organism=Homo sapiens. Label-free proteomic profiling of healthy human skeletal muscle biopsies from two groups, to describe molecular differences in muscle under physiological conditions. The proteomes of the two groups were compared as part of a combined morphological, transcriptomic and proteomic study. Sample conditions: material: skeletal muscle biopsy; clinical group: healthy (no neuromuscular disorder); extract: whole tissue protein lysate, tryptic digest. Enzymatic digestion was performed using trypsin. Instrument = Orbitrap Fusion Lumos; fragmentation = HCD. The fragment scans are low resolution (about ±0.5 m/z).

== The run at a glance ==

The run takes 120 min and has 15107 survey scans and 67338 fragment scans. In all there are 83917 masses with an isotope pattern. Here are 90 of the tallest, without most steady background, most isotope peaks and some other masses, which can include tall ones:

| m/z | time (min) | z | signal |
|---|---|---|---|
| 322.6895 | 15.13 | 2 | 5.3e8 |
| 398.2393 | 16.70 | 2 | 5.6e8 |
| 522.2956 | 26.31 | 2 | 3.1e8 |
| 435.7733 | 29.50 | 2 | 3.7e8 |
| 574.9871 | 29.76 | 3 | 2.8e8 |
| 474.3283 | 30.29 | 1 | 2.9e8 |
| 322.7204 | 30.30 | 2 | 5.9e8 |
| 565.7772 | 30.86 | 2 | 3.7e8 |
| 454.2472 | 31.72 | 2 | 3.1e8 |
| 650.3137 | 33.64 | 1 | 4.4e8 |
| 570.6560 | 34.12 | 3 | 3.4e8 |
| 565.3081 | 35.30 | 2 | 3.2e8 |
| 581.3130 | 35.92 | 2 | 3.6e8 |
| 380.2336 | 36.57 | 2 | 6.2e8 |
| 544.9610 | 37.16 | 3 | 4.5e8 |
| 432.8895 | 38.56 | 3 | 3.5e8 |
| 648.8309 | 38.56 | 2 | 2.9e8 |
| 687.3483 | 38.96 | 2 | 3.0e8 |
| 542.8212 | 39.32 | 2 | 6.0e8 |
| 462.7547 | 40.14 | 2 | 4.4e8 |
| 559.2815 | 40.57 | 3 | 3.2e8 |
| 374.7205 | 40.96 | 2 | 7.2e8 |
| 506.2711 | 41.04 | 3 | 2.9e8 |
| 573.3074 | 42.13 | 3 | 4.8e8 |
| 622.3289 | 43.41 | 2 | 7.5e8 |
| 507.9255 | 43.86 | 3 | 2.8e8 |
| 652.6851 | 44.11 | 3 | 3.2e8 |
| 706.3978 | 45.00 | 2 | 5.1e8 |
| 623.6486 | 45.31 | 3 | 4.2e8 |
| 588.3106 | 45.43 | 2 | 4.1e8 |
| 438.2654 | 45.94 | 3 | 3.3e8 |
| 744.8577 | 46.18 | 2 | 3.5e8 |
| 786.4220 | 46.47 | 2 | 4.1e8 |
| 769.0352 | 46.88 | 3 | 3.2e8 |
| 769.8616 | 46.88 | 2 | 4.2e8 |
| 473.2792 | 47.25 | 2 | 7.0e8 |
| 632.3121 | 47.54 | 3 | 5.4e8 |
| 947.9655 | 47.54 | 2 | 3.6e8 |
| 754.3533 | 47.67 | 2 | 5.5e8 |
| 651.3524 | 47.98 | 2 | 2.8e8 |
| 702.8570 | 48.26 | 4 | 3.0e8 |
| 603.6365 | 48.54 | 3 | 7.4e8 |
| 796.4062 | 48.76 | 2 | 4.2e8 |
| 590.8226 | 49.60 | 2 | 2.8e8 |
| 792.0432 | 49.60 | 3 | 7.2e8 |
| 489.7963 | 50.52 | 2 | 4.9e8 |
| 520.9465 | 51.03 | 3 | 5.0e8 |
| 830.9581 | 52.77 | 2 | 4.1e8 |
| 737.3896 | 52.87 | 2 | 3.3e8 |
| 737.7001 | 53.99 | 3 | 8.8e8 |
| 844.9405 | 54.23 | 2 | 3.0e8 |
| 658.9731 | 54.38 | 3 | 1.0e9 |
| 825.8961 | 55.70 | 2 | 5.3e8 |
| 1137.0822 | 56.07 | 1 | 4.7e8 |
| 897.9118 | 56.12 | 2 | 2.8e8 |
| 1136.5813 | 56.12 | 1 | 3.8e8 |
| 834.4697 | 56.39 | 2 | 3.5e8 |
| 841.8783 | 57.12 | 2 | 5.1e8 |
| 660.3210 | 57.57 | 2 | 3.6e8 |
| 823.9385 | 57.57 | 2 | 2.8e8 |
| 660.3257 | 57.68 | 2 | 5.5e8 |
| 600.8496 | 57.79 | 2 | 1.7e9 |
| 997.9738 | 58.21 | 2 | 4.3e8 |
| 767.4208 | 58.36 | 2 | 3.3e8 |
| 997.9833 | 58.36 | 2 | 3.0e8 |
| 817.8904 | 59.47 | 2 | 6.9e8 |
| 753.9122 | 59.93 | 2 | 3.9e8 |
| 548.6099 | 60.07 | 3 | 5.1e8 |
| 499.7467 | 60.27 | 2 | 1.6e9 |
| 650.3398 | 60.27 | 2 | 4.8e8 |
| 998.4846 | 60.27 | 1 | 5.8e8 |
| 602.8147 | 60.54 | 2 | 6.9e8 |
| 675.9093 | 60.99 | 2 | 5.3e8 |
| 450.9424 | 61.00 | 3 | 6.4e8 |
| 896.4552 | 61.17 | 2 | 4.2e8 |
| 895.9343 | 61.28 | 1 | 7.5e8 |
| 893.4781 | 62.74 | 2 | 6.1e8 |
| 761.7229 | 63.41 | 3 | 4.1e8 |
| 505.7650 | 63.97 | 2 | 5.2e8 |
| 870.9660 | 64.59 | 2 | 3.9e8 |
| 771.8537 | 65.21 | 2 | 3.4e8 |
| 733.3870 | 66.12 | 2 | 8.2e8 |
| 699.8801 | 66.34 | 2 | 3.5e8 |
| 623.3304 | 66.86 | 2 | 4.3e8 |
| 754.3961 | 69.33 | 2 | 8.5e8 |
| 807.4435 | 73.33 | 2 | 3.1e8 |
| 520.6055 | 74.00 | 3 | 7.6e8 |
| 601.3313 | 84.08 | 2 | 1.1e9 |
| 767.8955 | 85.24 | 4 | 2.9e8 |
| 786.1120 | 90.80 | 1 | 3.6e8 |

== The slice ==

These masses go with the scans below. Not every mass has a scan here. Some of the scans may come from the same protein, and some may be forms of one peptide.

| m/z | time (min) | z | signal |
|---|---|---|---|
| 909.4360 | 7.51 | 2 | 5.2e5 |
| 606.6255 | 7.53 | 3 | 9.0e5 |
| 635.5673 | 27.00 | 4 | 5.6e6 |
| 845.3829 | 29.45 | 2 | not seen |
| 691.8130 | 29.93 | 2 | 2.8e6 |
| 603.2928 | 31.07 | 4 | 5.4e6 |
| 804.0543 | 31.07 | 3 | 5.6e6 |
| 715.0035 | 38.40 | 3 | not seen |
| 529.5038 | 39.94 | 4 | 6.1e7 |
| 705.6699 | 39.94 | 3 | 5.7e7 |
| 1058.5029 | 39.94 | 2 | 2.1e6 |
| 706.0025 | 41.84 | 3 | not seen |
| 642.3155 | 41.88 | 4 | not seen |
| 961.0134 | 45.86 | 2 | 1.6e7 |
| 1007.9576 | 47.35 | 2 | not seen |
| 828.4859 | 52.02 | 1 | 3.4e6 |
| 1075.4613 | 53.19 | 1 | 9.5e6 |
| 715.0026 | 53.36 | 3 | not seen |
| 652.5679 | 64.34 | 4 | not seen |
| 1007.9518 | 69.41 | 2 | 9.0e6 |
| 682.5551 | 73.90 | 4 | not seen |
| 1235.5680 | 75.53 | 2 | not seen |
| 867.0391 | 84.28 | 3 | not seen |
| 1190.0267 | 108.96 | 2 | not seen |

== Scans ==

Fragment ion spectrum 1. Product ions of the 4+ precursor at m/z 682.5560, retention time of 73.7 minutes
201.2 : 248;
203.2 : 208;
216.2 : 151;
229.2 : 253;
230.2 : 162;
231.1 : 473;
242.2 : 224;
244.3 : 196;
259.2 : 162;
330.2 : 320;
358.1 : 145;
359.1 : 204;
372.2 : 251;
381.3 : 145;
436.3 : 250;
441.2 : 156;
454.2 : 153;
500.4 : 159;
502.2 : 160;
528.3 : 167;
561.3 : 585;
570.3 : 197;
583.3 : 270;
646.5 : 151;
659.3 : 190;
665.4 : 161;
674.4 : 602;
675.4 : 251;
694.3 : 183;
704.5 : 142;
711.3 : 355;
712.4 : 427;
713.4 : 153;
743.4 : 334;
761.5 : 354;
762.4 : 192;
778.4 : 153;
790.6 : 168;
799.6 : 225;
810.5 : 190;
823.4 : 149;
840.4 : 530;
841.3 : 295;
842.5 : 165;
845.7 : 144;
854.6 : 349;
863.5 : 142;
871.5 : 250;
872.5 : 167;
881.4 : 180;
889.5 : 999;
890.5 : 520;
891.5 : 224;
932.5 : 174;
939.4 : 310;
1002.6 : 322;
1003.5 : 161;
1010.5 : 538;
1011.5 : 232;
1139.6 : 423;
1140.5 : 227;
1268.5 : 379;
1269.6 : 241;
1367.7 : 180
Candidate peptides:
1) KMDADLSQLQTEVEEAVQEC[Glutathione]R (prob. 90%)
Source protein: Myosin-7 (MYH7, P12883)
Ion assignments: 242.2 (b2-H2O+), 381.3 (b7++), 561.3 (b5+), 570.3 (y7++), 583.3 (y2+), 674.4 (b6+), 675.4 (b6+ M+1), 694.3 (y3-H2O+), 712.4 (y3+), 713.4 (y3+ M+1), 743.4 (b7-H2O+), 761.5 (b7+), 762.4 (b7+ M+1), 799.6 (y11++), 823.4 (y4-NH3+), 840.4 (y4+), 841.3 (y4+ M+1), 863.5 (y12++), 871.5 (b8-H2O+), 889.5 (b8+), 890.5 (b8+ M+1), 939.4 (y5+), 1002.6 (b9+), 1003.5 (b9+ M+1), 1010.5 (y6+), 1011.5 (y6+ M+1), 1139.6 (y7+), 1140.5 (y7+ M+1), 1268.5 (y8+), 1269.6 (y8+ M+1), 1367.7 (y9+)

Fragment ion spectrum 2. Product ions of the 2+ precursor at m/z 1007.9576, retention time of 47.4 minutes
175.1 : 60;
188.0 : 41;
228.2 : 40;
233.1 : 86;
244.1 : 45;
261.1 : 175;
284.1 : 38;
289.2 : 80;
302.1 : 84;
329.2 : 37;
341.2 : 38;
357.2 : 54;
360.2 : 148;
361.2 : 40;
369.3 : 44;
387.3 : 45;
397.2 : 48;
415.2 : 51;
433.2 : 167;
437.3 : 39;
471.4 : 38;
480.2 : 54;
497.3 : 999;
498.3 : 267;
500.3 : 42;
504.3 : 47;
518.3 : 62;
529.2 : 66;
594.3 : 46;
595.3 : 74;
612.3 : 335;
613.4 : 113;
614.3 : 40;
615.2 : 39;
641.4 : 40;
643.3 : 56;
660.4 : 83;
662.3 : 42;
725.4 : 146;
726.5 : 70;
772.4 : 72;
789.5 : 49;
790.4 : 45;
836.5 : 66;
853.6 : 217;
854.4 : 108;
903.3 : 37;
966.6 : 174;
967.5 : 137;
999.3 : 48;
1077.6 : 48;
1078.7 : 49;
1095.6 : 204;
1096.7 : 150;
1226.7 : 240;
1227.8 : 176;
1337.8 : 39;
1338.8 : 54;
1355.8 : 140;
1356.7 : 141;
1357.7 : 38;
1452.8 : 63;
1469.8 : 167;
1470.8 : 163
Candidate peptides:
1) MEGDLNEMEIQLS[Formyl]HANR (prob. 90%)
Source protein: Myosin-7 (MYH7, P12883) (or a close relative)
Ion assignments: 175.1 (y1+), 233.1 (a2+), 244.1 (b2-NH3+), 261.1 (b2+), 289.2 (y2+), 360.2 (y3+), 361.2 (y3+ M+1), 415.2 (b4-H2O+), 433.2 (b4+), 480.2 (y4-NH3+), 497.3 (y4+), 498.3 (y4+ M+1), 518.3 (a5+), 594.3 (y5-H2O+), 595.3 (y5-NH3+), 612.3 (y5+), 613.4 (y5+ M+1), 643.3 (b6-NH3+), 660.4 (b6+), 725.4 (y6+), 726.5 (y6+ M+1), 772.4 (b7-NH3+), 789.5 (b7+), 836.5 (y7-NH3+), 853.6 (y7+), 854.4 (y7+ M+1), 966.6 (y8+), 967.5 (y8+ M+1), 1077.6 (y9-H2O+), 1078.7 (y9-NH3+), 1095.6 (y9+), 1096.7 (y9+ M+1), 1226.7 (y10+), 1227.8 (y10+ M+1), 1337.8 (y11-H2O+), 1355.8 (y11+), 1356.7 (y11+ M+1), 1452.8 (y12-NH3+), 1469.8 (y12+), 1470.8 (y12+ M+1)

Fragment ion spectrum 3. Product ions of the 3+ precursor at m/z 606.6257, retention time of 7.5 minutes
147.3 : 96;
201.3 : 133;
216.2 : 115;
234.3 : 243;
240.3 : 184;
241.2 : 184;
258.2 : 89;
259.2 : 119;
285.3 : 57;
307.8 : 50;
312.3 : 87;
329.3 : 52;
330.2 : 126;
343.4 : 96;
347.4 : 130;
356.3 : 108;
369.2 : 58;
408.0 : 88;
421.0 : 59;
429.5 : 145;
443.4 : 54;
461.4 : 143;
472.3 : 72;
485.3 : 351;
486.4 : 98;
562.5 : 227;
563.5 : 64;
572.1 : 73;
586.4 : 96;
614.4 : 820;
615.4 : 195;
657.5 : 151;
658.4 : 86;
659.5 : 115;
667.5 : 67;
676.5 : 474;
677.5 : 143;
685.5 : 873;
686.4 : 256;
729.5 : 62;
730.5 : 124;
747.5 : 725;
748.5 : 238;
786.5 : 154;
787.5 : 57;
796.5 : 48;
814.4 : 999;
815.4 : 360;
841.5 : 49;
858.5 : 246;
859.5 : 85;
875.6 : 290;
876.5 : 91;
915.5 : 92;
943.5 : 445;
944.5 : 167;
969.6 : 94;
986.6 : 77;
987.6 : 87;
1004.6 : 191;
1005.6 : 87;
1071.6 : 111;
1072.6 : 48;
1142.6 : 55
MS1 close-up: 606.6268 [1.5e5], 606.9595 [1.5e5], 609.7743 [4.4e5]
Candidate peptides:
1) RQAEEAEEQANTNLSK (prob. 99%)
Source protein: Myosin-7 (MYH7, P12883) (or a close relative)
Ion assignments: 147.3 (y1+), 216.2 (y2-H2O+), 234.3 (y2+), 285.3 (b2+), 307.8 (b5++), 329.3 (y3-H2O+), 343.4 (b6++), 347.4 (y3+), 356.3 (b3+), 408.0 (b7++), 429.5 (y8-H2O++), 443.4 (y4-H2O+), 461.4 (y4+), 472.3 (b8++), 485.3 (b4+), 486.4 (b4+ M+1), 562.5 (y5+), 563.5 (y5+ M+1), 572.1 (b10++), 586.4 (a5+), 614.4 (b5+), 615.4 (b5+ M+1), 657.5 (a6+), 659.5 (y6-NH3+), 676.5 (y6+), 677.5 (y6+ M+1), 685.5 (b6+), 686.4 (b6+ M+1), 729.5 (y7-H2O+), 730.5 (y7-NH3+), 747.5 (y7+), 748.5 (y7+ M+1), 786.5 (a7+), 796.5 (b7-H2O+), 814.4 (b7+), 815.4 (b7+ M+1), 858.5 (y8-NH3+), 859.5 (y8-NH3+ M+1), 875.6 (y8+), 876.5 (y8+ M+1), 943.5 (b8+), 944.5 (b8+ M+1), 986.6 (y9-H2O+), 987.6 (y9-NH3+), 1004.6 (y9+), 1005.6 (y9+ M+1), 1071.6 (b9+), 1072.6 (b9+ M+1), 1142.6 (b10+)

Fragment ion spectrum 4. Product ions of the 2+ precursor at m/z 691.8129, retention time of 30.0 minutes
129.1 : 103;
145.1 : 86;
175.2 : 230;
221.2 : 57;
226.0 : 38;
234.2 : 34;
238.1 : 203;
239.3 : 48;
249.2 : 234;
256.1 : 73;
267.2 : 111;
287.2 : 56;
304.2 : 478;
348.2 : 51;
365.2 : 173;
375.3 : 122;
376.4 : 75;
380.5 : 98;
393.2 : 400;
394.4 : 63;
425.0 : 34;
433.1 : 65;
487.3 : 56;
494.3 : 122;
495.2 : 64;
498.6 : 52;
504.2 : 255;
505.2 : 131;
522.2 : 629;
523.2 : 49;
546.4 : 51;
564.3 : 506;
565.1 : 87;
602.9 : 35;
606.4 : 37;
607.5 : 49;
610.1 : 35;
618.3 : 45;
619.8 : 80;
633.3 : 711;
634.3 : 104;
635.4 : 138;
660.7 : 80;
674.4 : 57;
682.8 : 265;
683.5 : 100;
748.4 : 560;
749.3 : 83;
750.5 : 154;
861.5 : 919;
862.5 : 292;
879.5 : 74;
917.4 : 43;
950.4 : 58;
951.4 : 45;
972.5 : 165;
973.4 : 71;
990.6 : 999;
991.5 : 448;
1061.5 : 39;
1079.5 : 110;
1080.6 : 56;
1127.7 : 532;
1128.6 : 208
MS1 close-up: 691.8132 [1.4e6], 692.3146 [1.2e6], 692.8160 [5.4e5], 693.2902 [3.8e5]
Candidate peptides:
1) [Formyl]-VQHELDEAEER (prob. 85%)
2) anything else (prob. 15%)
Source protein: Myosin-7 (MYH7, P12883) (or a close relative)
Ion assignments: 175.2 (y1+), 238.1 (b2-H2O+), 256.1 (b2+), 287.2 (y2-NH3+), 304.2 (y2+), 365.2 (a3+), 375.3 (b3-H2O+), 393.2 (b3+), 394.4 (b3+ M+1), 487.3 (y4-NH3+), 494.3 (a4+), 504.2 (y4+ or b4-H2O+), 522.2 (b4+), 523.2 (b4+ M+1), 564.3 (y9++), 607.5 (a5+), 618.3 (b5-NH3+), 633.3 (y5+), 634.3 (y5+ M+1), 635.4 (b5+), 682.8 (prec-H2O++), 748.4 (y6+), 749.3 (y6+ M+1), 750.5 (b6+), 861.5 (y7+), 879.5 (b7+), 950.4 (b8+), 951.4 (b8+ M+1), 972.5 (y8-H2O+), 990.6 (y8+), 991.5 (y8+ M+1), 1061.5 (b9-H2O+), 1079.5 (b9+), 1080.6 (b9+ M+1), 1127.7 (y9+), 1128.6 (y9+ M+1)

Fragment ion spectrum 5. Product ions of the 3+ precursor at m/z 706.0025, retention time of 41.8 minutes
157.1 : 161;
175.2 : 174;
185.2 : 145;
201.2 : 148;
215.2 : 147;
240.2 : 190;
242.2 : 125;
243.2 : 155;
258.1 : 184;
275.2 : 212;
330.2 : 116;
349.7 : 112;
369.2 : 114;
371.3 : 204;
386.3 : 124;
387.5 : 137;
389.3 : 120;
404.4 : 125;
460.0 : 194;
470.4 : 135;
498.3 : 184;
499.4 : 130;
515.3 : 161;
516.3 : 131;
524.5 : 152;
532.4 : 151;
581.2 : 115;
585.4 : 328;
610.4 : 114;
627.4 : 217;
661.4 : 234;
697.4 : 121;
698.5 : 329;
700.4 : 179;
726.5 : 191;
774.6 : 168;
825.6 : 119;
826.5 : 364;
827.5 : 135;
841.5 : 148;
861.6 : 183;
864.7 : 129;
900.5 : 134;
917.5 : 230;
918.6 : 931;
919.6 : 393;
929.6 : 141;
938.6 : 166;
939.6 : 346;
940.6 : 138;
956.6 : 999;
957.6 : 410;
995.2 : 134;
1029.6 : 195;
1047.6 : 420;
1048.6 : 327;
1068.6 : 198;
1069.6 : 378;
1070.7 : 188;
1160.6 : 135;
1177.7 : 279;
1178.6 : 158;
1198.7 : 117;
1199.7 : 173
Candidate peptides:
1) KMEGDLNEMEIQLSHAN[Deamidated]R (prob. 95%)
Source protein: Myosin-7 (MYH7, P12883) (or a close relative)
Ion assignments: 175.2 (y1+), 242.2 (b2-H2O+), 243.2 (b2-NH3+), 349.7 (y6++), 371.3 (b3-H2O+), 389.3 (b3+), 470.4 (y8++), 498.3 (y4+), 585.4 (y5+), 698.5 (y6+), 700.4 (prec-H2O+++), 826.5 (y7+), 827.5 (y7+ M+1), 864.7 (y15++), 917.5 (b8+), 939.6 (y8+), 940.6 (y8+ M+1), 1068.6 (y9+), 1177.7 (b10+), 1178.6 (b10+ M+1), 1199.7 (y10+)

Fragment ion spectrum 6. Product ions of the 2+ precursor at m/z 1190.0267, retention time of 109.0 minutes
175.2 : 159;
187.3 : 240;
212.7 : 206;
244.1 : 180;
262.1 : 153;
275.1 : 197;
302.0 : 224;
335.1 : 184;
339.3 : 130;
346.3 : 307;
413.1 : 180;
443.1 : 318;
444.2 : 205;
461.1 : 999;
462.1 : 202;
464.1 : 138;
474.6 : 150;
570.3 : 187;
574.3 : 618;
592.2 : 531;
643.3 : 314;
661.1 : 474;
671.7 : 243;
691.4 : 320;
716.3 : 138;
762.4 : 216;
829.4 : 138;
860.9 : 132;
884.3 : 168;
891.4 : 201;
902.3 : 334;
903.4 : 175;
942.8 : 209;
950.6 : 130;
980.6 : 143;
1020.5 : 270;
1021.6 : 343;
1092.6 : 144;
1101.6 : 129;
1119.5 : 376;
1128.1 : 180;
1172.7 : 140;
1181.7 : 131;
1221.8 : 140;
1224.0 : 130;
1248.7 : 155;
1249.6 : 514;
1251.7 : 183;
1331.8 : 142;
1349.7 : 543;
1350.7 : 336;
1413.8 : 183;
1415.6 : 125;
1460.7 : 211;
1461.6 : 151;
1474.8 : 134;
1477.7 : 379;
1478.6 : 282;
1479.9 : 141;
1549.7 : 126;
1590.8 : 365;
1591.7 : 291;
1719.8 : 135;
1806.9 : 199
Candidate peptides:
1) [Formyl]-MDADLSQLQTEVEEAVQEC[Carbamidomethyl]R (prob. 80%)
2) anything else (prob. 20%)
Source protein: Myosin-7 (MYH7, P12883), if the peptide is right
Ion assignments: 175.2 (y1+), 275.1 (b2+), 335.1 (y2+), 346.3 (b3+), 443.1 (b4-H2O+), 461.1 (b4+), 462.1 (b4+ M+1), 464.1 (y3+), 574.3 (b5+), 592.2 (y4+), 643.3 (b6-H2O+), 661.1 (b6+), 691.4 (y5+), 762.4 (y6+), 884.3 (b8-H2O+), 891.4 (y7+), 902.3 (b8+), 903.4 (b8+ M+1), 1020.5 (y8+), 1101.6 (y9-H2O+ or y19-H2O++), 1119.5 (y9+), 1248.7 (y10+), 1349.7 (y11+), 1350.7 (y11+ M+1), 1460.7 (y12-NH3+ or a13+), 1477.7 (y12+), 1478.6 (y12+ M+1), 1590.8 (y13+), 1591.7 (y13+ M+1)

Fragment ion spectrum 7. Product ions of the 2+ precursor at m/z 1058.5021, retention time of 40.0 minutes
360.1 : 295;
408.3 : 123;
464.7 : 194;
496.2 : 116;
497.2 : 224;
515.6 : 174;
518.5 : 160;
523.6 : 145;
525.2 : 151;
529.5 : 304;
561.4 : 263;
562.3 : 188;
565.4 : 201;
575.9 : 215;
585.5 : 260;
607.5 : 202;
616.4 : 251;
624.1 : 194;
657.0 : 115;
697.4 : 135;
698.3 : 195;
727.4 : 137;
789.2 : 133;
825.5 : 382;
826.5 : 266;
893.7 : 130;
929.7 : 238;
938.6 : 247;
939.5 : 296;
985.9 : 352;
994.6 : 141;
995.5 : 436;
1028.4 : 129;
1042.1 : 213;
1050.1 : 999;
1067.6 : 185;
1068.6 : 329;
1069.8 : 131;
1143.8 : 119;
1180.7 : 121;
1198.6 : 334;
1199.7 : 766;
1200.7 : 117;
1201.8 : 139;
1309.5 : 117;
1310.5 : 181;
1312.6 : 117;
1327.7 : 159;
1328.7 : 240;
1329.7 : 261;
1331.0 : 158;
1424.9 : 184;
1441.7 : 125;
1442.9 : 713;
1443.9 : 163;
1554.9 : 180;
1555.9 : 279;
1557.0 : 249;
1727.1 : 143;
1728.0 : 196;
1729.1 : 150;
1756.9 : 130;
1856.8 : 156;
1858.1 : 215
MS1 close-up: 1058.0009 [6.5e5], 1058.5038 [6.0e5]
Compared with scan 2, the neutral mass is about 101.09 Da heavier. Recurring here: that scan's y3+ and y4+. Shifted by that mass: that scan's y8+ to 1067.6 (y9+ here), y10+ to 1327.7 (y11+ here).
Candidate peptides:
1) KMEGDLN[Deamidated]EMEIQLSHANR (prob. 85%)
2) KMEGDLNEMEIQLSHANR isolated at M+1 (prob. 5%)
The extra dalton could be deamidation or an isotope peak.
Source protein: Myosin-7 (MYH7, P12883) (or a close relative)
Ion assignments (first sequence): 360.1 (y3+), 497.2 (y4+), 525.2 (b9++ or y9-H2O++), 561.4 (b5+), 697.4 (y6+), 789.2 (b7+), 825.5 (y7+), 938.6 (y8+), 994.6 (y17++), 1067.6 (y9+), 1180.7 (y10-H2O+), 1198.6 (y10+), 1327.7 (y11+), 1442.9 (y12+), 1443.9 (y12+ M+1), 1555.9 (y13+), 1557.0 (y13+ M+1), 1728.0 (y15+), 1729.1 (y15+ M+1), 1756.9 (b15+), 1856.8 (y16+)

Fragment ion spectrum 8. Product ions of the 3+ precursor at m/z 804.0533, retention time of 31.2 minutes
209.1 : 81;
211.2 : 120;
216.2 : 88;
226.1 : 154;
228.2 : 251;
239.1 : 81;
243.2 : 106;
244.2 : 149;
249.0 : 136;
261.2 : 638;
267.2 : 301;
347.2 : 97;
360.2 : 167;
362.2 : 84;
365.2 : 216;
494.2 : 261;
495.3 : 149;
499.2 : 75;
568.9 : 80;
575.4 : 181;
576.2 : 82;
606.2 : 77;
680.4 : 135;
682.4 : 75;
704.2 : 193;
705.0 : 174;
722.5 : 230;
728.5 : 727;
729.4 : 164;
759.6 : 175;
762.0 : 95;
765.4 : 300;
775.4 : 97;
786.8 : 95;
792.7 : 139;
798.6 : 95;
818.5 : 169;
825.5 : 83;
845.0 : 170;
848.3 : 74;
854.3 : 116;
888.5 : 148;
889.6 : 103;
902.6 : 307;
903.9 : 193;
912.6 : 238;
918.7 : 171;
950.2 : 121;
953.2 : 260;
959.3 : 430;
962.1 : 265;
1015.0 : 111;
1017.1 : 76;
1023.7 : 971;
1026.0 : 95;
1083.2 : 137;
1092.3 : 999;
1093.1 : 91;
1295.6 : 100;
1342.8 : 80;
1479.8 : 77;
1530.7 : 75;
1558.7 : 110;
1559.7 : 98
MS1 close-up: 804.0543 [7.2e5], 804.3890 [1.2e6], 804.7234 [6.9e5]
Candidate peptides:
1) VQHELDEAEERADIAESQVNK (prob. 99%)
Source protein: Myosin-7 (MYH7, P12883) (or a close relative)
Ion assignments: 211.2 (b2-NH3+), 228.2 (b2+), 243.2 (y2-H2O+), 244.2 (y2-NH3+), 261.2 (y2+), 347.2 (b3-H2O+), 360.2 (y3+), 365.2 (b3+), 494.2 (b4+), 575.4 (y5+), 576.2 (y5+ M+1), 680.4 (y12++), 722.5 (b6+), 728.5 (y19+++), 762.0 (b13++), 775.4 (y7+), 818.5 (b14++), 845.0 (y15++ or b15-H2O++), 854.3 (b15++), 888.5 (y8+), 889.6 (y8+ M+1), 902.6 (y16++), 918.7 (b16++), 950.2 (y17-H2O++), 959.3 (y17++), 962.1 (b17++), 1017.1 (b18-H2O++), 1023.7 (y18++), 1026.0 (b18++), 1083.2 (y19-H2O++), 1092.3 (y19++), 1342.8 (y12-NH3+)

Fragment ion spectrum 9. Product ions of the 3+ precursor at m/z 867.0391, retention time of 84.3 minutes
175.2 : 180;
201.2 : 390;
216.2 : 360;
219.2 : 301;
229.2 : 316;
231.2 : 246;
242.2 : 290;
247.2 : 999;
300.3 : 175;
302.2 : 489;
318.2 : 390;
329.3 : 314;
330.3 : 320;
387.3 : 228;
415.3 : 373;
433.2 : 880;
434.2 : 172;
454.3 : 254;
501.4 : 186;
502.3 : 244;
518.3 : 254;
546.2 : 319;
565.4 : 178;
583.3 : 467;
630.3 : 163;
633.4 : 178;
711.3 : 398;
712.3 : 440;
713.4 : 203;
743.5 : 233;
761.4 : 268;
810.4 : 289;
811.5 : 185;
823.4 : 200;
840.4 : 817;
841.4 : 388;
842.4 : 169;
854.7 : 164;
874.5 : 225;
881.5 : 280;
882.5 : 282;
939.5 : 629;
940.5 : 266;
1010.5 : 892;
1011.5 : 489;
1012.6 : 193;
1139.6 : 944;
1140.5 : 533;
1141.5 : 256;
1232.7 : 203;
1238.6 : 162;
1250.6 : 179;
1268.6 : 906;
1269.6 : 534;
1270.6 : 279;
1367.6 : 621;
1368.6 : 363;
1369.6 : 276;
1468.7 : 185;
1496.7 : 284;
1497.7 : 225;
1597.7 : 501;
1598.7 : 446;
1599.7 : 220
Against scan 1, this peptide measures about 128.10 Da lighter. The peaks in common include scan 1's y2+, y3+, y4+, y5+, y6+, y7+, y8+ and y9+. Moved by the same mass: that scan's b5+ to 433.2 (b4+ here), b6+ to 546.2 (b5+ here), b7+ to 633.4 (b6+ here), b8+ to 761.4 (b7+ here), b9+ to 874.5 (b8+ here).
Candidate peptides:
1) MDADLSQLQTEVEEAVQEC[Glutathione]R (prob. 90%)
Source protein: Myosin-7 (MYH7, P12883)
Ion assignments: 175.2 (y1+), 219.2 (a2+), 247.2 (b2+), 300.3 (b3-H2O+), 318.2 (b3+), 433.2 (b4+), 434.2 (b4+ M+1), 518.3 (a5+), 546.2 (b5+), 583.3 (y2+), 633.4 (b6+), 712.3 (y3+), 713.4 (y3+ M+1), 743.5 (b7-H2O+), 761.4 (b7+), 823.4 (y4-NH3+), 840.4 (y4+), 841.4 (y4+ M+1), 854.7 (y12-H2O++), 874.5 (b8+), 939.5 (y5+), 940.5 (y5+ M+1), 1010.5 (y6+), 1011.5 (y6+ M+1), 1139.6 (y7+), 1140.5 (y7+ M+1), 1232.7 (b11+), 1250.6 (y8-H2O+), 1268.6 (y8+), 1269.6 (y8+ M+1), 1367.6 (y9+), 1368.6 (y9+ M+1), 1496.7 (y10+), 1497.7 (y10+ M+1), 1597.7 (y11+), 1598.7 (y11+ M+1)

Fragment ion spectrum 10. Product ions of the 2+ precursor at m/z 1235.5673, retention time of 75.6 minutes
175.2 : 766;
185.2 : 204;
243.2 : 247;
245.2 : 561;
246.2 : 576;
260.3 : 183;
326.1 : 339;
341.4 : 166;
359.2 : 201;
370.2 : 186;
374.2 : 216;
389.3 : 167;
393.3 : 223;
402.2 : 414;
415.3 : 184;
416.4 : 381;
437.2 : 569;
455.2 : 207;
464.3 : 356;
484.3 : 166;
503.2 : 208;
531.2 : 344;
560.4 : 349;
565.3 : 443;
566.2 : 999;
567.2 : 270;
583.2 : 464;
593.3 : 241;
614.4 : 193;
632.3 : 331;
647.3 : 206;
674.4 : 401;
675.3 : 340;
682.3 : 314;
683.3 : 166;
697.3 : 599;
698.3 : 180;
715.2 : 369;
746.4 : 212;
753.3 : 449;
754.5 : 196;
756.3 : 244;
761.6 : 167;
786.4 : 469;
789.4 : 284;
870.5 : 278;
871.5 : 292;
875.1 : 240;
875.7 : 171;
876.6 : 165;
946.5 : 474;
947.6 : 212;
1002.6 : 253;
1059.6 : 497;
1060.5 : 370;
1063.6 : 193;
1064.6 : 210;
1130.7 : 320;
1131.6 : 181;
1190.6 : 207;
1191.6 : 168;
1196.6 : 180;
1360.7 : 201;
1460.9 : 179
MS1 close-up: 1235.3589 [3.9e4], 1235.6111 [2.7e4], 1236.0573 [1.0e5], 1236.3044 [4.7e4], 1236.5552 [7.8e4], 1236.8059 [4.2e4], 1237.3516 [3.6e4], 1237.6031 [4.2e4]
Against scan 1, this peptide measures about 257.07 Da lighter. Recurring here: scan 1's b6+ and b9+. Shifted by that mass: scan 1's y2+ to 326.1, y3+ to 455.2, y4+ to 583.2, y5+ to 682.3, y6+ to 753.3.
Candidate peptides:
1) KMDADLSQLQTEVEEAVQEC[Trioxidation]R (prob. 90%)
Source protein: Myosin-7 (MYH7, P12883)
Ion assignments: 175.2 (y1+), 243.2 (b2-NH3+), 260.3 (b2+), 326.1 (y2+), 437.2 (y3-H2O+), 455.2 (y3+), 566.2 (y4-NH3+ or b10++), 583.2 (y4+), 674.4 (b6+), 682.3 (y5+), 683.3 (y5+ M+1), 753.3 (y6+), 754.5 (y6+ M+1), 871.5 (b8-H2O+), 1002.6 (b9+), 1130.7 (b10+), 1131.6 (b10+ M+1), 1360.7 (b12+)

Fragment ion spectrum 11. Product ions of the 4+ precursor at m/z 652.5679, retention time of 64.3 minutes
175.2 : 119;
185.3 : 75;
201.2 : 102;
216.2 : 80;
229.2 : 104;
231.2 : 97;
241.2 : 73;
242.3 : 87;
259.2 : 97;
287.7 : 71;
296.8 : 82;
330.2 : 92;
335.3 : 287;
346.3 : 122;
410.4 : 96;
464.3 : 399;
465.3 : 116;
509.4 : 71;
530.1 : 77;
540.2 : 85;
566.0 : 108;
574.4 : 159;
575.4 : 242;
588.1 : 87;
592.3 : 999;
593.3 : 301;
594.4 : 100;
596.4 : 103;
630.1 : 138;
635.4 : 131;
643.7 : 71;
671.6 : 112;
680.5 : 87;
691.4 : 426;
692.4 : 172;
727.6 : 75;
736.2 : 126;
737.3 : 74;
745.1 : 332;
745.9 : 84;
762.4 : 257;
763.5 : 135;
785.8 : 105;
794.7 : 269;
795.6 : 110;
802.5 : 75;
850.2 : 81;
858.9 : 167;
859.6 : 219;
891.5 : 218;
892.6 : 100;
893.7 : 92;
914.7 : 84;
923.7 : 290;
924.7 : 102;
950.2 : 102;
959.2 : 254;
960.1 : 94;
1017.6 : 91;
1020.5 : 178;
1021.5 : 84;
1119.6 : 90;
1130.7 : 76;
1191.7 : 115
Candidate peptides:
1) KKMDADLSQLQTEVEEAVQEC[Carbamidomethyl]R (prob. 99%)
Source protein: Myosin-7 (MYH7, P12883)
Ion assignments: 175.2 (y1+), 229.2 (a2+), 296.8 (y4++), 335.3 (y2+), 346.3 (y5++), 464.3 (y3+), 465.3 (y3+ M+1), 509.4 (b9++), 530.1 (b14+++), 566.0 (b10++), 574.4 (b5+), 575.4 (y4-NH3+), 592.3 (y4+), 593.3 (y4+ M+1), 630.1 (b11++), 671.6 (b12-H2O++), 680.5 (b12++), 691.4 (y5+), 692.4 (y5+ M+1), 736.2 (b13-H2O++), 745.1 (b13++), 762.4 (y6+), 763.5 (y6+ M+1), 794.7 (b14++), 802.5 (b7+), 850.2 (b15-H2O++), 858.9 (b15++), 891.5 (y7+), 892.6 (y7+ M+1), 914.7 (b16-H2O++), 923.7 (b16++), 950.2 (b17-H2O++), 959.2 (b17++), 1017.6 (b9+ or y17++), 1020.5 (y8+), 1021.5 (y8+ M+1), 1119.6 (y9+), 1130.7 (b10+)

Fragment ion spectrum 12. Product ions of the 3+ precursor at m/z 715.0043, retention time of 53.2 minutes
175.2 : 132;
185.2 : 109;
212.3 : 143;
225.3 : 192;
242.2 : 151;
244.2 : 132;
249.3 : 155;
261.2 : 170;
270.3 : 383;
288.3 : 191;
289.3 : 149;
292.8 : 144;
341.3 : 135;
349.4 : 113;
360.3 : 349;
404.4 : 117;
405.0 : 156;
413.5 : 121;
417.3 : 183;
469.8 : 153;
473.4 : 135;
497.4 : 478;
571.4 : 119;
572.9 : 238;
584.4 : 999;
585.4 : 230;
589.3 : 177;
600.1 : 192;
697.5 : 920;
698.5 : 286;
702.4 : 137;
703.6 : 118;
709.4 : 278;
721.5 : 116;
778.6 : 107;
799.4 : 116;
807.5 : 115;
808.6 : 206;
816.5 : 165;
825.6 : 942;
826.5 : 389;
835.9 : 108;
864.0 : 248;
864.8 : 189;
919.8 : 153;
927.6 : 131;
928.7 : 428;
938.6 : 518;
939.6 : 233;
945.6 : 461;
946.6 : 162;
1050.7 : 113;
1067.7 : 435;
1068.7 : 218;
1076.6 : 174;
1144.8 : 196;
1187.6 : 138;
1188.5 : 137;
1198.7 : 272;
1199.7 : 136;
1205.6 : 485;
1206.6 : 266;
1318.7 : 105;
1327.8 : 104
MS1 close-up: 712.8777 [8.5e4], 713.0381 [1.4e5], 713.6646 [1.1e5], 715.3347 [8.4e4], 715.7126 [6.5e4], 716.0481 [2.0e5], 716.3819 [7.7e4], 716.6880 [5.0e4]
Relative to scan 2, this peptide measures about 128.09 Da heavier. Shared peaks include scan 2's y1+, y2+, y3+ and y4+.
Candidate peptides:
1) [Formyl]-KMEGDLNEMEIQLSHANR (prob. 85%)
2) anything else (prob. 15%)
Source protein: Myosin-7 (MYH7, P12883) (or a close relative)
Ion assignments: 175.2 (y1+), 249.3 (y4++), 270.3 (b2-H2O+), 288.3 (b2+), 289.3 (y2+), 292.8 (y5++), 349.4 (y6++), 360.3 (y3+), 413.5 (y7++), 417.3 (b3+), 473.4 (b8++), 497.4 (y4+), 584.4 (y5+), 585.4 (y5+ M+1), 589.3 (b5+), 600.1 (y10++), 697.5 (y6+), 698.5 (y6+ M+1), 702.4 (b6+), 709.4 (prec-H2O+++), 721.5 (y12++), 799.4 (b7-NH3+), 807.5 (y7-H2O+), 816.5 (b7+), 825.6 (y7+), 826.5 (y7+ M+1), 835.9 (y14++), 864.0 (y15++), 928.7 (y16++), 938.6 (y8+), 939.6 (y8+ M+1), 945.6 (b8+), 946.6 (b8+ M+1), 1050.7 (y9-NH3+), 1067.7 (y9+), 1068.7 (y9+ M+1), 1076.6 (b9+), 1187.6 (b10-H2O+), 1198.7 (y10+), 1199.7 (y10+ M+1), 1205.6 (b10+), 1206.6 (b10+ M+1), 1318.7 (b11+), 1327.8 (y11+)

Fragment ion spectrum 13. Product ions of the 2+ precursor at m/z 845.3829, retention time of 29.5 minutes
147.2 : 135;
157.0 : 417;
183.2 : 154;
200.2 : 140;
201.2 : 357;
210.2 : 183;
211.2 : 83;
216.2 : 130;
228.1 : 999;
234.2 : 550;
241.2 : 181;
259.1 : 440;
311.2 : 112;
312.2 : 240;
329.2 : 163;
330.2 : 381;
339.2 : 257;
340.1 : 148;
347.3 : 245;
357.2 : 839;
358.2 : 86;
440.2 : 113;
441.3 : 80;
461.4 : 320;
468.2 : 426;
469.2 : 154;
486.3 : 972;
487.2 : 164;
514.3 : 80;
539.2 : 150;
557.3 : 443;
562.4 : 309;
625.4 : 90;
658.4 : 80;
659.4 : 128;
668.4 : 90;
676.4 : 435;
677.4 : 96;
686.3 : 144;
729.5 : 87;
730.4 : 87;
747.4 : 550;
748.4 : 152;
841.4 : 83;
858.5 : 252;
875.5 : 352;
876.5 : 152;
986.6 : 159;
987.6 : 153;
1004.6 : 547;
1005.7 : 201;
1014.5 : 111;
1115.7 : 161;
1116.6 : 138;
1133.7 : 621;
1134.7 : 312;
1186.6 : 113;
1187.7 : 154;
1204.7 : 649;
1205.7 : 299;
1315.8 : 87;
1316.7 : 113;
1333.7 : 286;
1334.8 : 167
Relative to scan 3, the neutral mass is about 128.10 Da lighter. Shared peaks include that scan's y2+, y3+, y4+, y5+, y6+, y7+, y8+ and y9+. Moved by the same mass: that scan's b2+ to 157.0 (b1+ here), b3+ to 228.1 (b2+ here), b4+ to 357.2 (b3+ here), b5+ to 486.3 (b4+ here), b6+ to 557.3 (b5+ here).
Candidate peptides:
1) [Formyl]-QAEEAEEQANTNLSK (prob. 90%)
Source protein: Myosin-7 (MYH7, P12883) (or a close relative)
Ion assignments: 147.2 (y1+), 157.0 (b1+), 200.2 (a2+), 210.2 (b2-H2O+), 216.2 (y2-H2O+), 228.1 (b2+), 234.2 (y2+), 329.2 (a3+), 339.2 (b3-H2O+), 347.3 (y3+), 357.2 (b3+), 358.2 (b3+ M+1), 461.4 (y4+), 468.2 (b4-H2O+), 486.3 (b4+), 487.2 (b4+ M+1), 539.2 (b5-H2O+), 557.3 (b5+), 562.4 (y5+), 659.4 (y6-NH3+), 668.4 (b6-H2O+), 676.4 (y6+), 677.4 (y6+ M+1), 686.3 (b6+), 729.5 (y7-H2O+), 730.4 (y7-NH3+), 747.4 (y7+), 748.4 (y7+ M+1), 858.5 (y8-NH3+), 875.5 (y8+), 876.5 (y8+ M+1), 986.6 (y9-H2O+), 1004.6 (y9+), 1005.7 (y9+ M+1), 1014.5 (b9+), 1133.7 (y10+), 1134.7 (y10+ M+1), 1186.6 (y11-H2O+), 1204.7 (y11+), 1205.7 (y11+ M+1), 1333.7 (y12+), 1334.8 (y12+ M+1)

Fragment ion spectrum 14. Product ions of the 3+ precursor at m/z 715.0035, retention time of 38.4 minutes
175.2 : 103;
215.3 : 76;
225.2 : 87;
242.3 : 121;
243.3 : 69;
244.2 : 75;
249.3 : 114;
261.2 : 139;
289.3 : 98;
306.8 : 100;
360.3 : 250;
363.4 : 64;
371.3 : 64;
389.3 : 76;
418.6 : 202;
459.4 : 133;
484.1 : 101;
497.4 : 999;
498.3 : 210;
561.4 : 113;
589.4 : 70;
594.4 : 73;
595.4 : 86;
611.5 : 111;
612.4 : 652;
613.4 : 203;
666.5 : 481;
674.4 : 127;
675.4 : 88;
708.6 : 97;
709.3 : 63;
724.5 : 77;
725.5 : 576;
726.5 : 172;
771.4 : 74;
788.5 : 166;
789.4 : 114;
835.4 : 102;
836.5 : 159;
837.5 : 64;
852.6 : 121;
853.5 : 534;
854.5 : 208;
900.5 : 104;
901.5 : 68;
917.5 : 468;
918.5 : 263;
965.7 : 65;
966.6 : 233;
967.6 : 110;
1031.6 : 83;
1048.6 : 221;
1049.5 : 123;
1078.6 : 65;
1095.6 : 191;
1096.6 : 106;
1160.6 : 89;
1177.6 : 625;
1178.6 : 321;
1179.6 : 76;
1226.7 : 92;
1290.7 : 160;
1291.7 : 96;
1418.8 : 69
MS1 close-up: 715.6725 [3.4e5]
Same precursor as scan 12, but 15 min earlier. A modification may sit on another residue here, which would move the fragments between the two sites. The peaks in common include that scan's y1+, y2+, y3+, y4+ and y4++.
Candidate peptides:
1) KMEGDLNEMEIQLS[Formyl]HANR (prob. 90%)
Source protein: Myosin-7 (MYH7, P12883) (or a close relative)
Ion assignments: 175.2 (y1+), 242.3 (b2-H2O+), 249.3 (y4++), 289.3 (y2+), 306.8 (y5++), 360.3 (y3+), 363.4 (y6++), 371.3 (b3-H2O+), 389.3 (b3+), 459.4 (b8++), 484.1 (y8++), 497.4 (y4+), 498.3 (y4+ M+1), 561.4 (b5+), 589.4 (b10++), 594.4 (y5-H2O+), 595.4 (y5-NH3+ or b15+++), 612.4 (y5+), 613.4 (y5+ M+1), 674.4 (b6+), 709.3 (prec-H2O+++), 725.5 (y6+), 726.5 (y6+ M+1), 771.4 (b7-NH3+), 788.5 (b7+), 835.4 (y7-H2O+), 836.5 (y7-NH3+), 837.5 (y7-NH3+ M+1), 853.5 (y7+), 854.5 (y7+ M+1), 900.5 (b8-NH3+), 901.5 (b8-NH3+ M+1), 917.5 (b8+), 918.5 (b8+ M+1), 966.6 (y8+), 967.6 (y8+ M+1), 1031.6 (b9-NH3+), 1048.6 (b9+), 1049.5 (b9+ M+1), 1078.6 (y9-NH3+), 1095.6 (y9+), 1096.6 (y9+ M+1), 1177.6 (b10+), 1178.6 (b10+ M+1), 1226.7 (y10+), 1290.7 (b11+), 1291.7 (b11+ M+1), 1418.8 (b12+)

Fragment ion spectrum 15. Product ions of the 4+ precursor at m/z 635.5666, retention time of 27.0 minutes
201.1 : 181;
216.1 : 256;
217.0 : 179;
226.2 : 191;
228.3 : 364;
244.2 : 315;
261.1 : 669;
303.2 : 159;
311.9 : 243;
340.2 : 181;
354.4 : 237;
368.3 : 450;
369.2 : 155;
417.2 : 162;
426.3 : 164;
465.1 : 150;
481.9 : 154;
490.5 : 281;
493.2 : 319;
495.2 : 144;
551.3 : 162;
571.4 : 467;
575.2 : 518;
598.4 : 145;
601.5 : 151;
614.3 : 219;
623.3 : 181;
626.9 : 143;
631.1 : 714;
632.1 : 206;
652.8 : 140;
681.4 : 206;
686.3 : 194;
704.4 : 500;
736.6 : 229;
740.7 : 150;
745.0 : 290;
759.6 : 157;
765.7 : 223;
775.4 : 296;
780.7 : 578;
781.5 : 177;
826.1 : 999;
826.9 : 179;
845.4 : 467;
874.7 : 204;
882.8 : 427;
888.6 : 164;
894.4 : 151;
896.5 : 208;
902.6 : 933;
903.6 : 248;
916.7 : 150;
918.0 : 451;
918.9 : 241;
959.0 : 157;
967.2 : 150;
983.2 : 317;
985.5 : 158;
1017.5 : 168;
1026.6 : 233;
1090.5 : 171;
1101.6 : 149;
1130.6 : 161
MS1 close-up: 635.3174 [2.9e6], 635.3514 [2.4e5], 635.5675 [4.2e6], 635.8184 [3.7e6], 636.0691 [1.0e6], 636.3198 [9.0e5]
Candidate peptides:
1) KVQ[Deamidated]HELDEAEERADIAESQVNK (prob. 45%)
2) KVQHELDEAEERADIAESQVNK isolated at M+1 (prob. 45%)
The extra dalton could be deamidation or an isotope peak.
Source protein: Myosin-7 (MYH7, P12883) (or a close relative)
Ion assignments (first sequence): 228.3 (b2+), 244.2 (y2-NH3+), 261.1 (y2+), 340.2 (b3-NH3+), 426.3 (b7++), 575.2 (y5+), 623.3 (b5+), 631.1 (prec-H2O++++), 686.3 (y6-H2O+), 704.4 (y6+), 745.0 (y13++), 775.4 (y7+), 780.7 (y14++), 882.8 (b15++), 888.6 (y8+), 902.6 (y16++), 959.0 (y17++), 983.2 (b17++), 985.5 (y9-H2O+), 1026.6 (b18++), 1090.5 (b19++)

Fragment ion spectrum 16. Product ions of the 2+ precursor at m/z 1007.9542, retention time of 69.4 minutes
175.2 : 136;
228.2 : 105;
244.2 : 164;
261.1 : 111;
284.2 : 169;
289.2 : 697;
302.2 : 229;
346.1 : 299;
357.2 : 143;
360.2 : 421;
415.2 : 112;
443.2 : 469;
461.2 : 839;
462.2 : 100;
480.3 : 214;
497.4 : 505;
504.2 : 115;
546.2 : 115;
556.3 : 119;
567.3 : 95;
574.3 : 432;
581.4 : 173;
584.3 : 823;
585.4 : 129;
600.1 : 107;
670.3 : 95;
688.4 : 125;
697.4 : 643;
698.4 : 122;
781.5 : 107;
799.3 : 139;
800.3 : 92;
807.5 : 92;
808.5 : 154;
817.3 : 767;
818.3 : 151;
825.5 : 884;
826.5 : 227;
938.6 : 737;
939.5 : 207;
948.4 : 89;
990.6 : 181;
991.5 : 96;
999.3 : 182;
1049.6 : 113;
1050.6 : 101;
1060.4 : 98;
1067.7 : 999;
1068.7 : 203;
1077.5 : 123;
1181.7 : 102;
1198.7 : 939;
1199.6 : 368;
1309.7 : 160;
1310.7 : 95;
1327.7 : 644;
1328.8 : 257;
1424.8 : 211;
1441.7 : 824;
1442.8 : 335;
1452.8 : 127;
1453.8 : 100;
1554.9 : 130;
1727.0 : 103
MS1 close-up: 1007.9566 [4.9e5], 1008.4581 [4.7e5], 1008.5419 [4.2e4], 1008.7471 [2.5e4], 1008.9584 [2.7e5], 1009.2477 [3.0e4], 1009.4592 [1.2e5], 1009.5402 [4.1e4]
Candidate peptides:
1) [Formyl]-MEGDLNEMEIQLSHANR (prob. 45%)
2) anything else (prob. 55%)
Source protein: Myosin-7 (MYH7, P12883) (or a close relative), if the peptide is right
Ion assignments: 175.2 (y1+), 261.1 (a2+), 289.2 (y2+ or b2+), 346.1 (b3+), 360.2 (y3+), 443.2 (b4-H2O+), 461.2 (b4+), 462.2 (b4+ M+1), 480.3 (y4-NH3+), 497.4 (y4+), 546.2 (a5+), 556.3 (b5-H2O+), 567.3 (y5-NH3+), 574.3 (b5+), 584.3 (y5+), 585.4 (y5+ M+1), 600.1 (y10++), 670.3 (b6-H2O+), 688.4 (b6+), 697.4 (y6+), 698.4 (y6+ M+1), 799.3 (b7-H2O+), 807.5 (y7-H2O+), 808.5 (y7-NH3+), 817.3 (b7+), 818.3 (b7+ M+1), 825.5 (y7+), 826.5 (y7+ M+1), 938.6 (y8+), 939.5 (y8+ M+1), 948.4 (b8+), 999.3 (prec-H2O++), 1049.6 (y9-H2O+), 1060.4 (b9-NH3+), 1067.7 (y9+), 1068.7 (y9+ M+1), 1077.5 (b9+), 1181.7 (y10-NH3+), 1198.7 (y10+), 1199.6 (y10+ M+1), 1309.7 (y11-H2O+), 1327.7 (y11+), 1328.8 (y11+ M+1), 1424.8 (y12-NH3+), 1441.7 (y12+), 1442.8 (y12+ M+1), 1554.9 (y13+), 1727.0 (y15+)

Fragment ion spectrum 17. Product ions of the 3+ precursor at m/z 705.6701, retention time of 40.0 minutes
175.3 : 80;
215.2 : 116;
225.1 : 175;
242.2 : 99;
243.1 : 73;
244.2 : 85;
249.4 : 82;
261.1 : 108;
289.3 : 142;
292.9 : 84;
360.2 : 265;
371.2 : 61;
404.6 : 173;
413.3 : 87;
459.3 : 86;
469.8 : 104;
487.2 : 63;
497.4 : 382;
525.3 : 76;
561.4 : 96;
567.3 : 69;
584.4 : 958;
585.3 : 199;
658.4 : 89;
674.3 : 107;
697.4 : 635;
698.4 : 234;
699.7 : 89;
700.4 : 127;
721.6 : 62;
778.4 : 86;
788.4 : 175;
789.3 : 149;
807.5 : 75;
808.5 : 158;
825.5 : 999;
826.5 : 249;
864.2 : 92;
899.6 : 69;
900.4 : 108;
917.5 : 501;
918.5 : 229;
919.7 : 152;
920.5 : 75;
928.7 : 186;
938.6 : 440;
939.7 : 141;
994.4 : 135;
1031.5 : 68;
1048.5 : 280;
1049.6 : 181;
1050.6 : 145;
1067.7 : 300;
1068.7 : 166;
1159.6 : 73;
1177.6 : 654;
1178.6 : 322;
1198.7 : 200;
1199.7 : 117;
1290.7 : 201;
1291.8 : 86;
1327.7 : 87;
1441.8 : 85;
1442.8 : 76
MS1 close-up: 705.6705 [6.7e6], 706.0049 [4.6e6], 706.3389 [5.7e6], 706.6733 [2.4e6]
Against scan 5, the neutral mass is about 1.00 Da lighter. Shared peaks include scan 5's b8+, b10+ and y1+.
Candidate peptides:
1) KMEGDLNEMEIQLSHANR (prob. 99%)
Source protein: Myosin-7 (MYH7, P12883) (or a close relative)
Ion assignments: 175.3 (y1+), 242.2 (b2-H2O+), 249.4 (y4++), 289.3 (y2+), 292.9 (y5++), 360.2 (y3+), 371.2 (b3-H2O+), 413.3 (y7++), 459.3 (b8++), 469.8 (y8++), 497.4 (y4+), 561.4 (b5+), 567.3 (y5-NH3+), 584.4 (y5+), 585.3 (y5+ M+1), 674.3 (b6+), 697.4 (y6+), 698.4 (y6+ M+1), 721.6 (y12++), 778.4 (y13++), 788.4 (b7+), 807.5 (y7-H2O+), 808.5 (y7-NH3+), 825.5 (y7+), 826.5 (y7+ M+1), 864.2 (y15++), 899.6 (b8-H2O+), 900.4 (b8-NH3+), 917.5 (b8+), 918.5 (b8+ M+1), 928.7 (y16++), 938.6 (y8+), 939.7 (y8+ M+1), 994.4 (y17++), 1031.5 (b9-NH3+), 1048.5 (b9+), 1049.6 (b9+ M+1), 1067.7 (y9+), 1068.7 (y9+ M+1), 1159.6 (b10-H2O+), 1177.6 (b10+), 1178.6 (b10+ M+1), 1198.7 (y10+), 1199.7 (y10+ M+1), 1290.7 (b11+), 1291.8 (b11+ M+1), 1327.7 (y11+), 1441.8 (y12+), 1442.8 (y12+ M+1)

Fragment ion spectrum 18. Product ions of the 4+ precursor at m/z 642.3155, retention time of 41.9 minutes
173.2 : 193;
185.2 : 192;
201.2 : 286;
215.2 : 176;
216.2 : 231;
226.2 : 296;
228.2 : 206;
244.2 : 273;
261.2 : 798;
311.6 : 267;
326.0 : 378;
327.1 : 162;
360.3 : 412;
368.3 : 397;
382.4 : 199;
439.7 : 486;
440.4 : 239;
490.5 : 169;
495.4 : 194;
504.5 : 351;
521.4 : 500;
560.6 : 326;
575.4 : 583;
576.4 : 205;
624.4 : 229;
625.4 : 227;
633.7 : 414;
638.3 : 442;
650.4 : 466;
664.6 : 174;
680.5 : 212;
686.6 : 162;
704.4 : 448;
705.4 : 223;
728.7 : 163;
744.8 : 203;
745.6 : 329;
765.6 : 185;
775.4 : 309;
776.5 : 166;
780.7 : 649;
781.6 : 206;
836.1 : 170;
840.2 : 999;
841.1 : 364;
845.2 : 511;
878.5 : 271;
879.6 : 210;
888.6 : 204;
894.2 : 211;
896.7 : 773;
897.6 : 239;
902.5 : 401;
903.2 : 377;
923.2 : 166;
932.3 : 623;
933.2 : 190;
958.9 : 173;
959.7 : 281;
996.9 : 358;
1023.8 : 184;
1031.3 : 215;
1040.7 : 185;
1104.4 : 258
Against scan 8, the neutral mass is about 156.09 Da heavier. Shared peaks include that scan's y3+, y5+, y7+, y8+, y12++, y16++, y18++ and y19+++. Moved by the same mass, divided by the ion's charge: that scan's b3+ to 521.4 (b4+ here), b4+ to 650.4 (b5+ here), b6+ to 878.5 (b7+ here), b13++ to 840.2 (b14++ here), b14++ to 896.7 (b15++ here).
Candidate peptides:
1) [Formyl]-KVQHELDEAEERADIAESQVNK (prob. 55%)
2) anything else (prob. 45%)
Source protein: Myosin-7 (MYH7, P12883) (or a close relative), if the peptide is right
Ion assignments: 228.2 (a2+), 244.2 (y2-NH3+), 261.2 (y2+), 326.0 (b5++), 360.3 (y3+), 382.4 (b6++), 439.7 (b7++), 504.5 (b8++), 521.4 (b4+), 560.6 (b14+++), 575.4 (y5+), 576.4 (y5+ M+1), 650.4 (b5+), 680.5 (y12++), 704.4 (y6+), 705.4 (y6+ M+1), 728.7 (y19+++), 744.8 (y13++), 775.4 (y7+), 776.5 (y7+ M+1), 780.7 (y14++), 836.1 (y15-H2O++), 840.2 (b14++), 845.2 (y15++), 878.5 (b7+), 888.6 (y8+), 896.7 (b15++), 902.5 (y16++), 923.2 (b16-H2O++), 932.3 (b16++), 996.9 (b17++), 1023.8 (y18++), 1104.4 (b19++)

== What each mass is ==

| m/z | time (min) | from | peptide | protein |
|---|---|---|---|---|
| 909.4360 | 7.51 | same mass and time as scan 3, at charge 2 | RQAEEAEEQANTNLSK | MYH7 (or a close relative) |
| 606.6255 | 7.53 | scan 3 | RQAEEAEEQANTNLSK | MYH7 (or a close relative) |
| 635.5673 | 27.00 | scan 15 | KVQ[Deamidated]HELDEAEERADIAESQVNK (uncertain) | MYH7 (or a close relative) |
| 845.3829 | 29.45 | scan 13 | [Formyl]-QAEEAEEQANTNLSK | MYH7 (or a close relative) |
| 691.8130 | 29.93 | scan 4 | [Formyl]-VQHELDEAEER | MYH7 (or a close relative) |
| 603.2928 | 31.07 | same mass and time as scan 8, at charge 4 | VQHELDEAEERADIAESQVNK | MYH7 (or a close relative) |
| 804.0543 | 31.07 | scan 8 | VQHELDEAEERADIAESQVNK | MYH7 (or a close relative) |
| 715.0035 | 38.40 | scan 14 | KMEGDLNEMEIQLS[Formyl]HANR | MYH7 (or a close relative) |
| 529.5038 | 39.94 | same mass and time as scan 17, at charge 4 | KMEGDLNEMEIQLSHANR | MYH7 (or a close relative) |
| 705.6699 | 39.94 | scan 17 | KMEGDLNEMEIQLSHANR | MYH7 (or a close relative) |
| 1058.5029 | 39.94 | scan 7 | KMEGDLN[Deamidated]EMEIQLSHANR | MYH7 (or a close relative) |
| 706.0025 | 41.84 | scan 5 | KMEGDLNEMEIQLSHAN[Deamidated]R | MYH7 (or a close relative) |
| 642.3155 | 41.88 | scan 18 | [Formyl]-KVQHELDEAEERADIAESQVNK (uncertain) | MYH7 (or a close relative), if the peptide is right |
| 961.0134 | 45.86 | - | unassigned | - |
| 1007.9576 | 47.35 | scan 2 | MEGDLNEMEIQLS[Formyl]HANR | MYH7 (or a close relative) |
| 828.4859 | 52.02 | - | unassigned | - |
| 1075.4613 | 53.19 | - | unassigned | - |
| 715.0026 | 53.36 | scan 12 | [Formyl]-KMEGDLNEMEIQLSHANR | MYH7 (or a close relative) |
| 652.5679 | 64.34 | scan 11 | KKMDADLSQLQTEVEEAVQEC[Carbamidomethyl]R | MYH7 |
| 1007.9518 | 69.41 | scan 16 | [Formyl]-MEGDLNEMEIQLSHANR (only a guess) | MYH7 (or a close relative), if the peptide is right |
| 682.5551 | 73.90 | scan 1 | KMDADLSQLQTEVEEAVQEC[Glutathione]R | MYH7 |
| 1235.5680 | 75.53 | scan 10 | KMDADLSQLQTEVEEAVQEC[Trioxidation]R | MYH7 |
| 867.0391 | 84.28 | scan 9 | MDADLSQLQTEVEEAVQEC[Glutathione]R | MYH7 |
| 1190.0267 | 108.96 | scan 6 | [Formyl]-MDADLSQLQTEVEEAVQEC[Carbamidomethyl]R (uncertain) | MYH7, if the peptide is right |

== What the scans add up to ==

- Scans 1, 2, 3, 4, 5, 7, 8, 9, 10, 11, 12, 13, 14, 15 and 17: 10 peptides of Myosin-7 (MYH7, P12883). These scans cover residues 1617-1634, 1728-1749, 1880-1895 and 1898-1919 of its 1935 residues. 7 of the peptides could also come from a close relative. Scans 6, 16 and 18 may belong here too.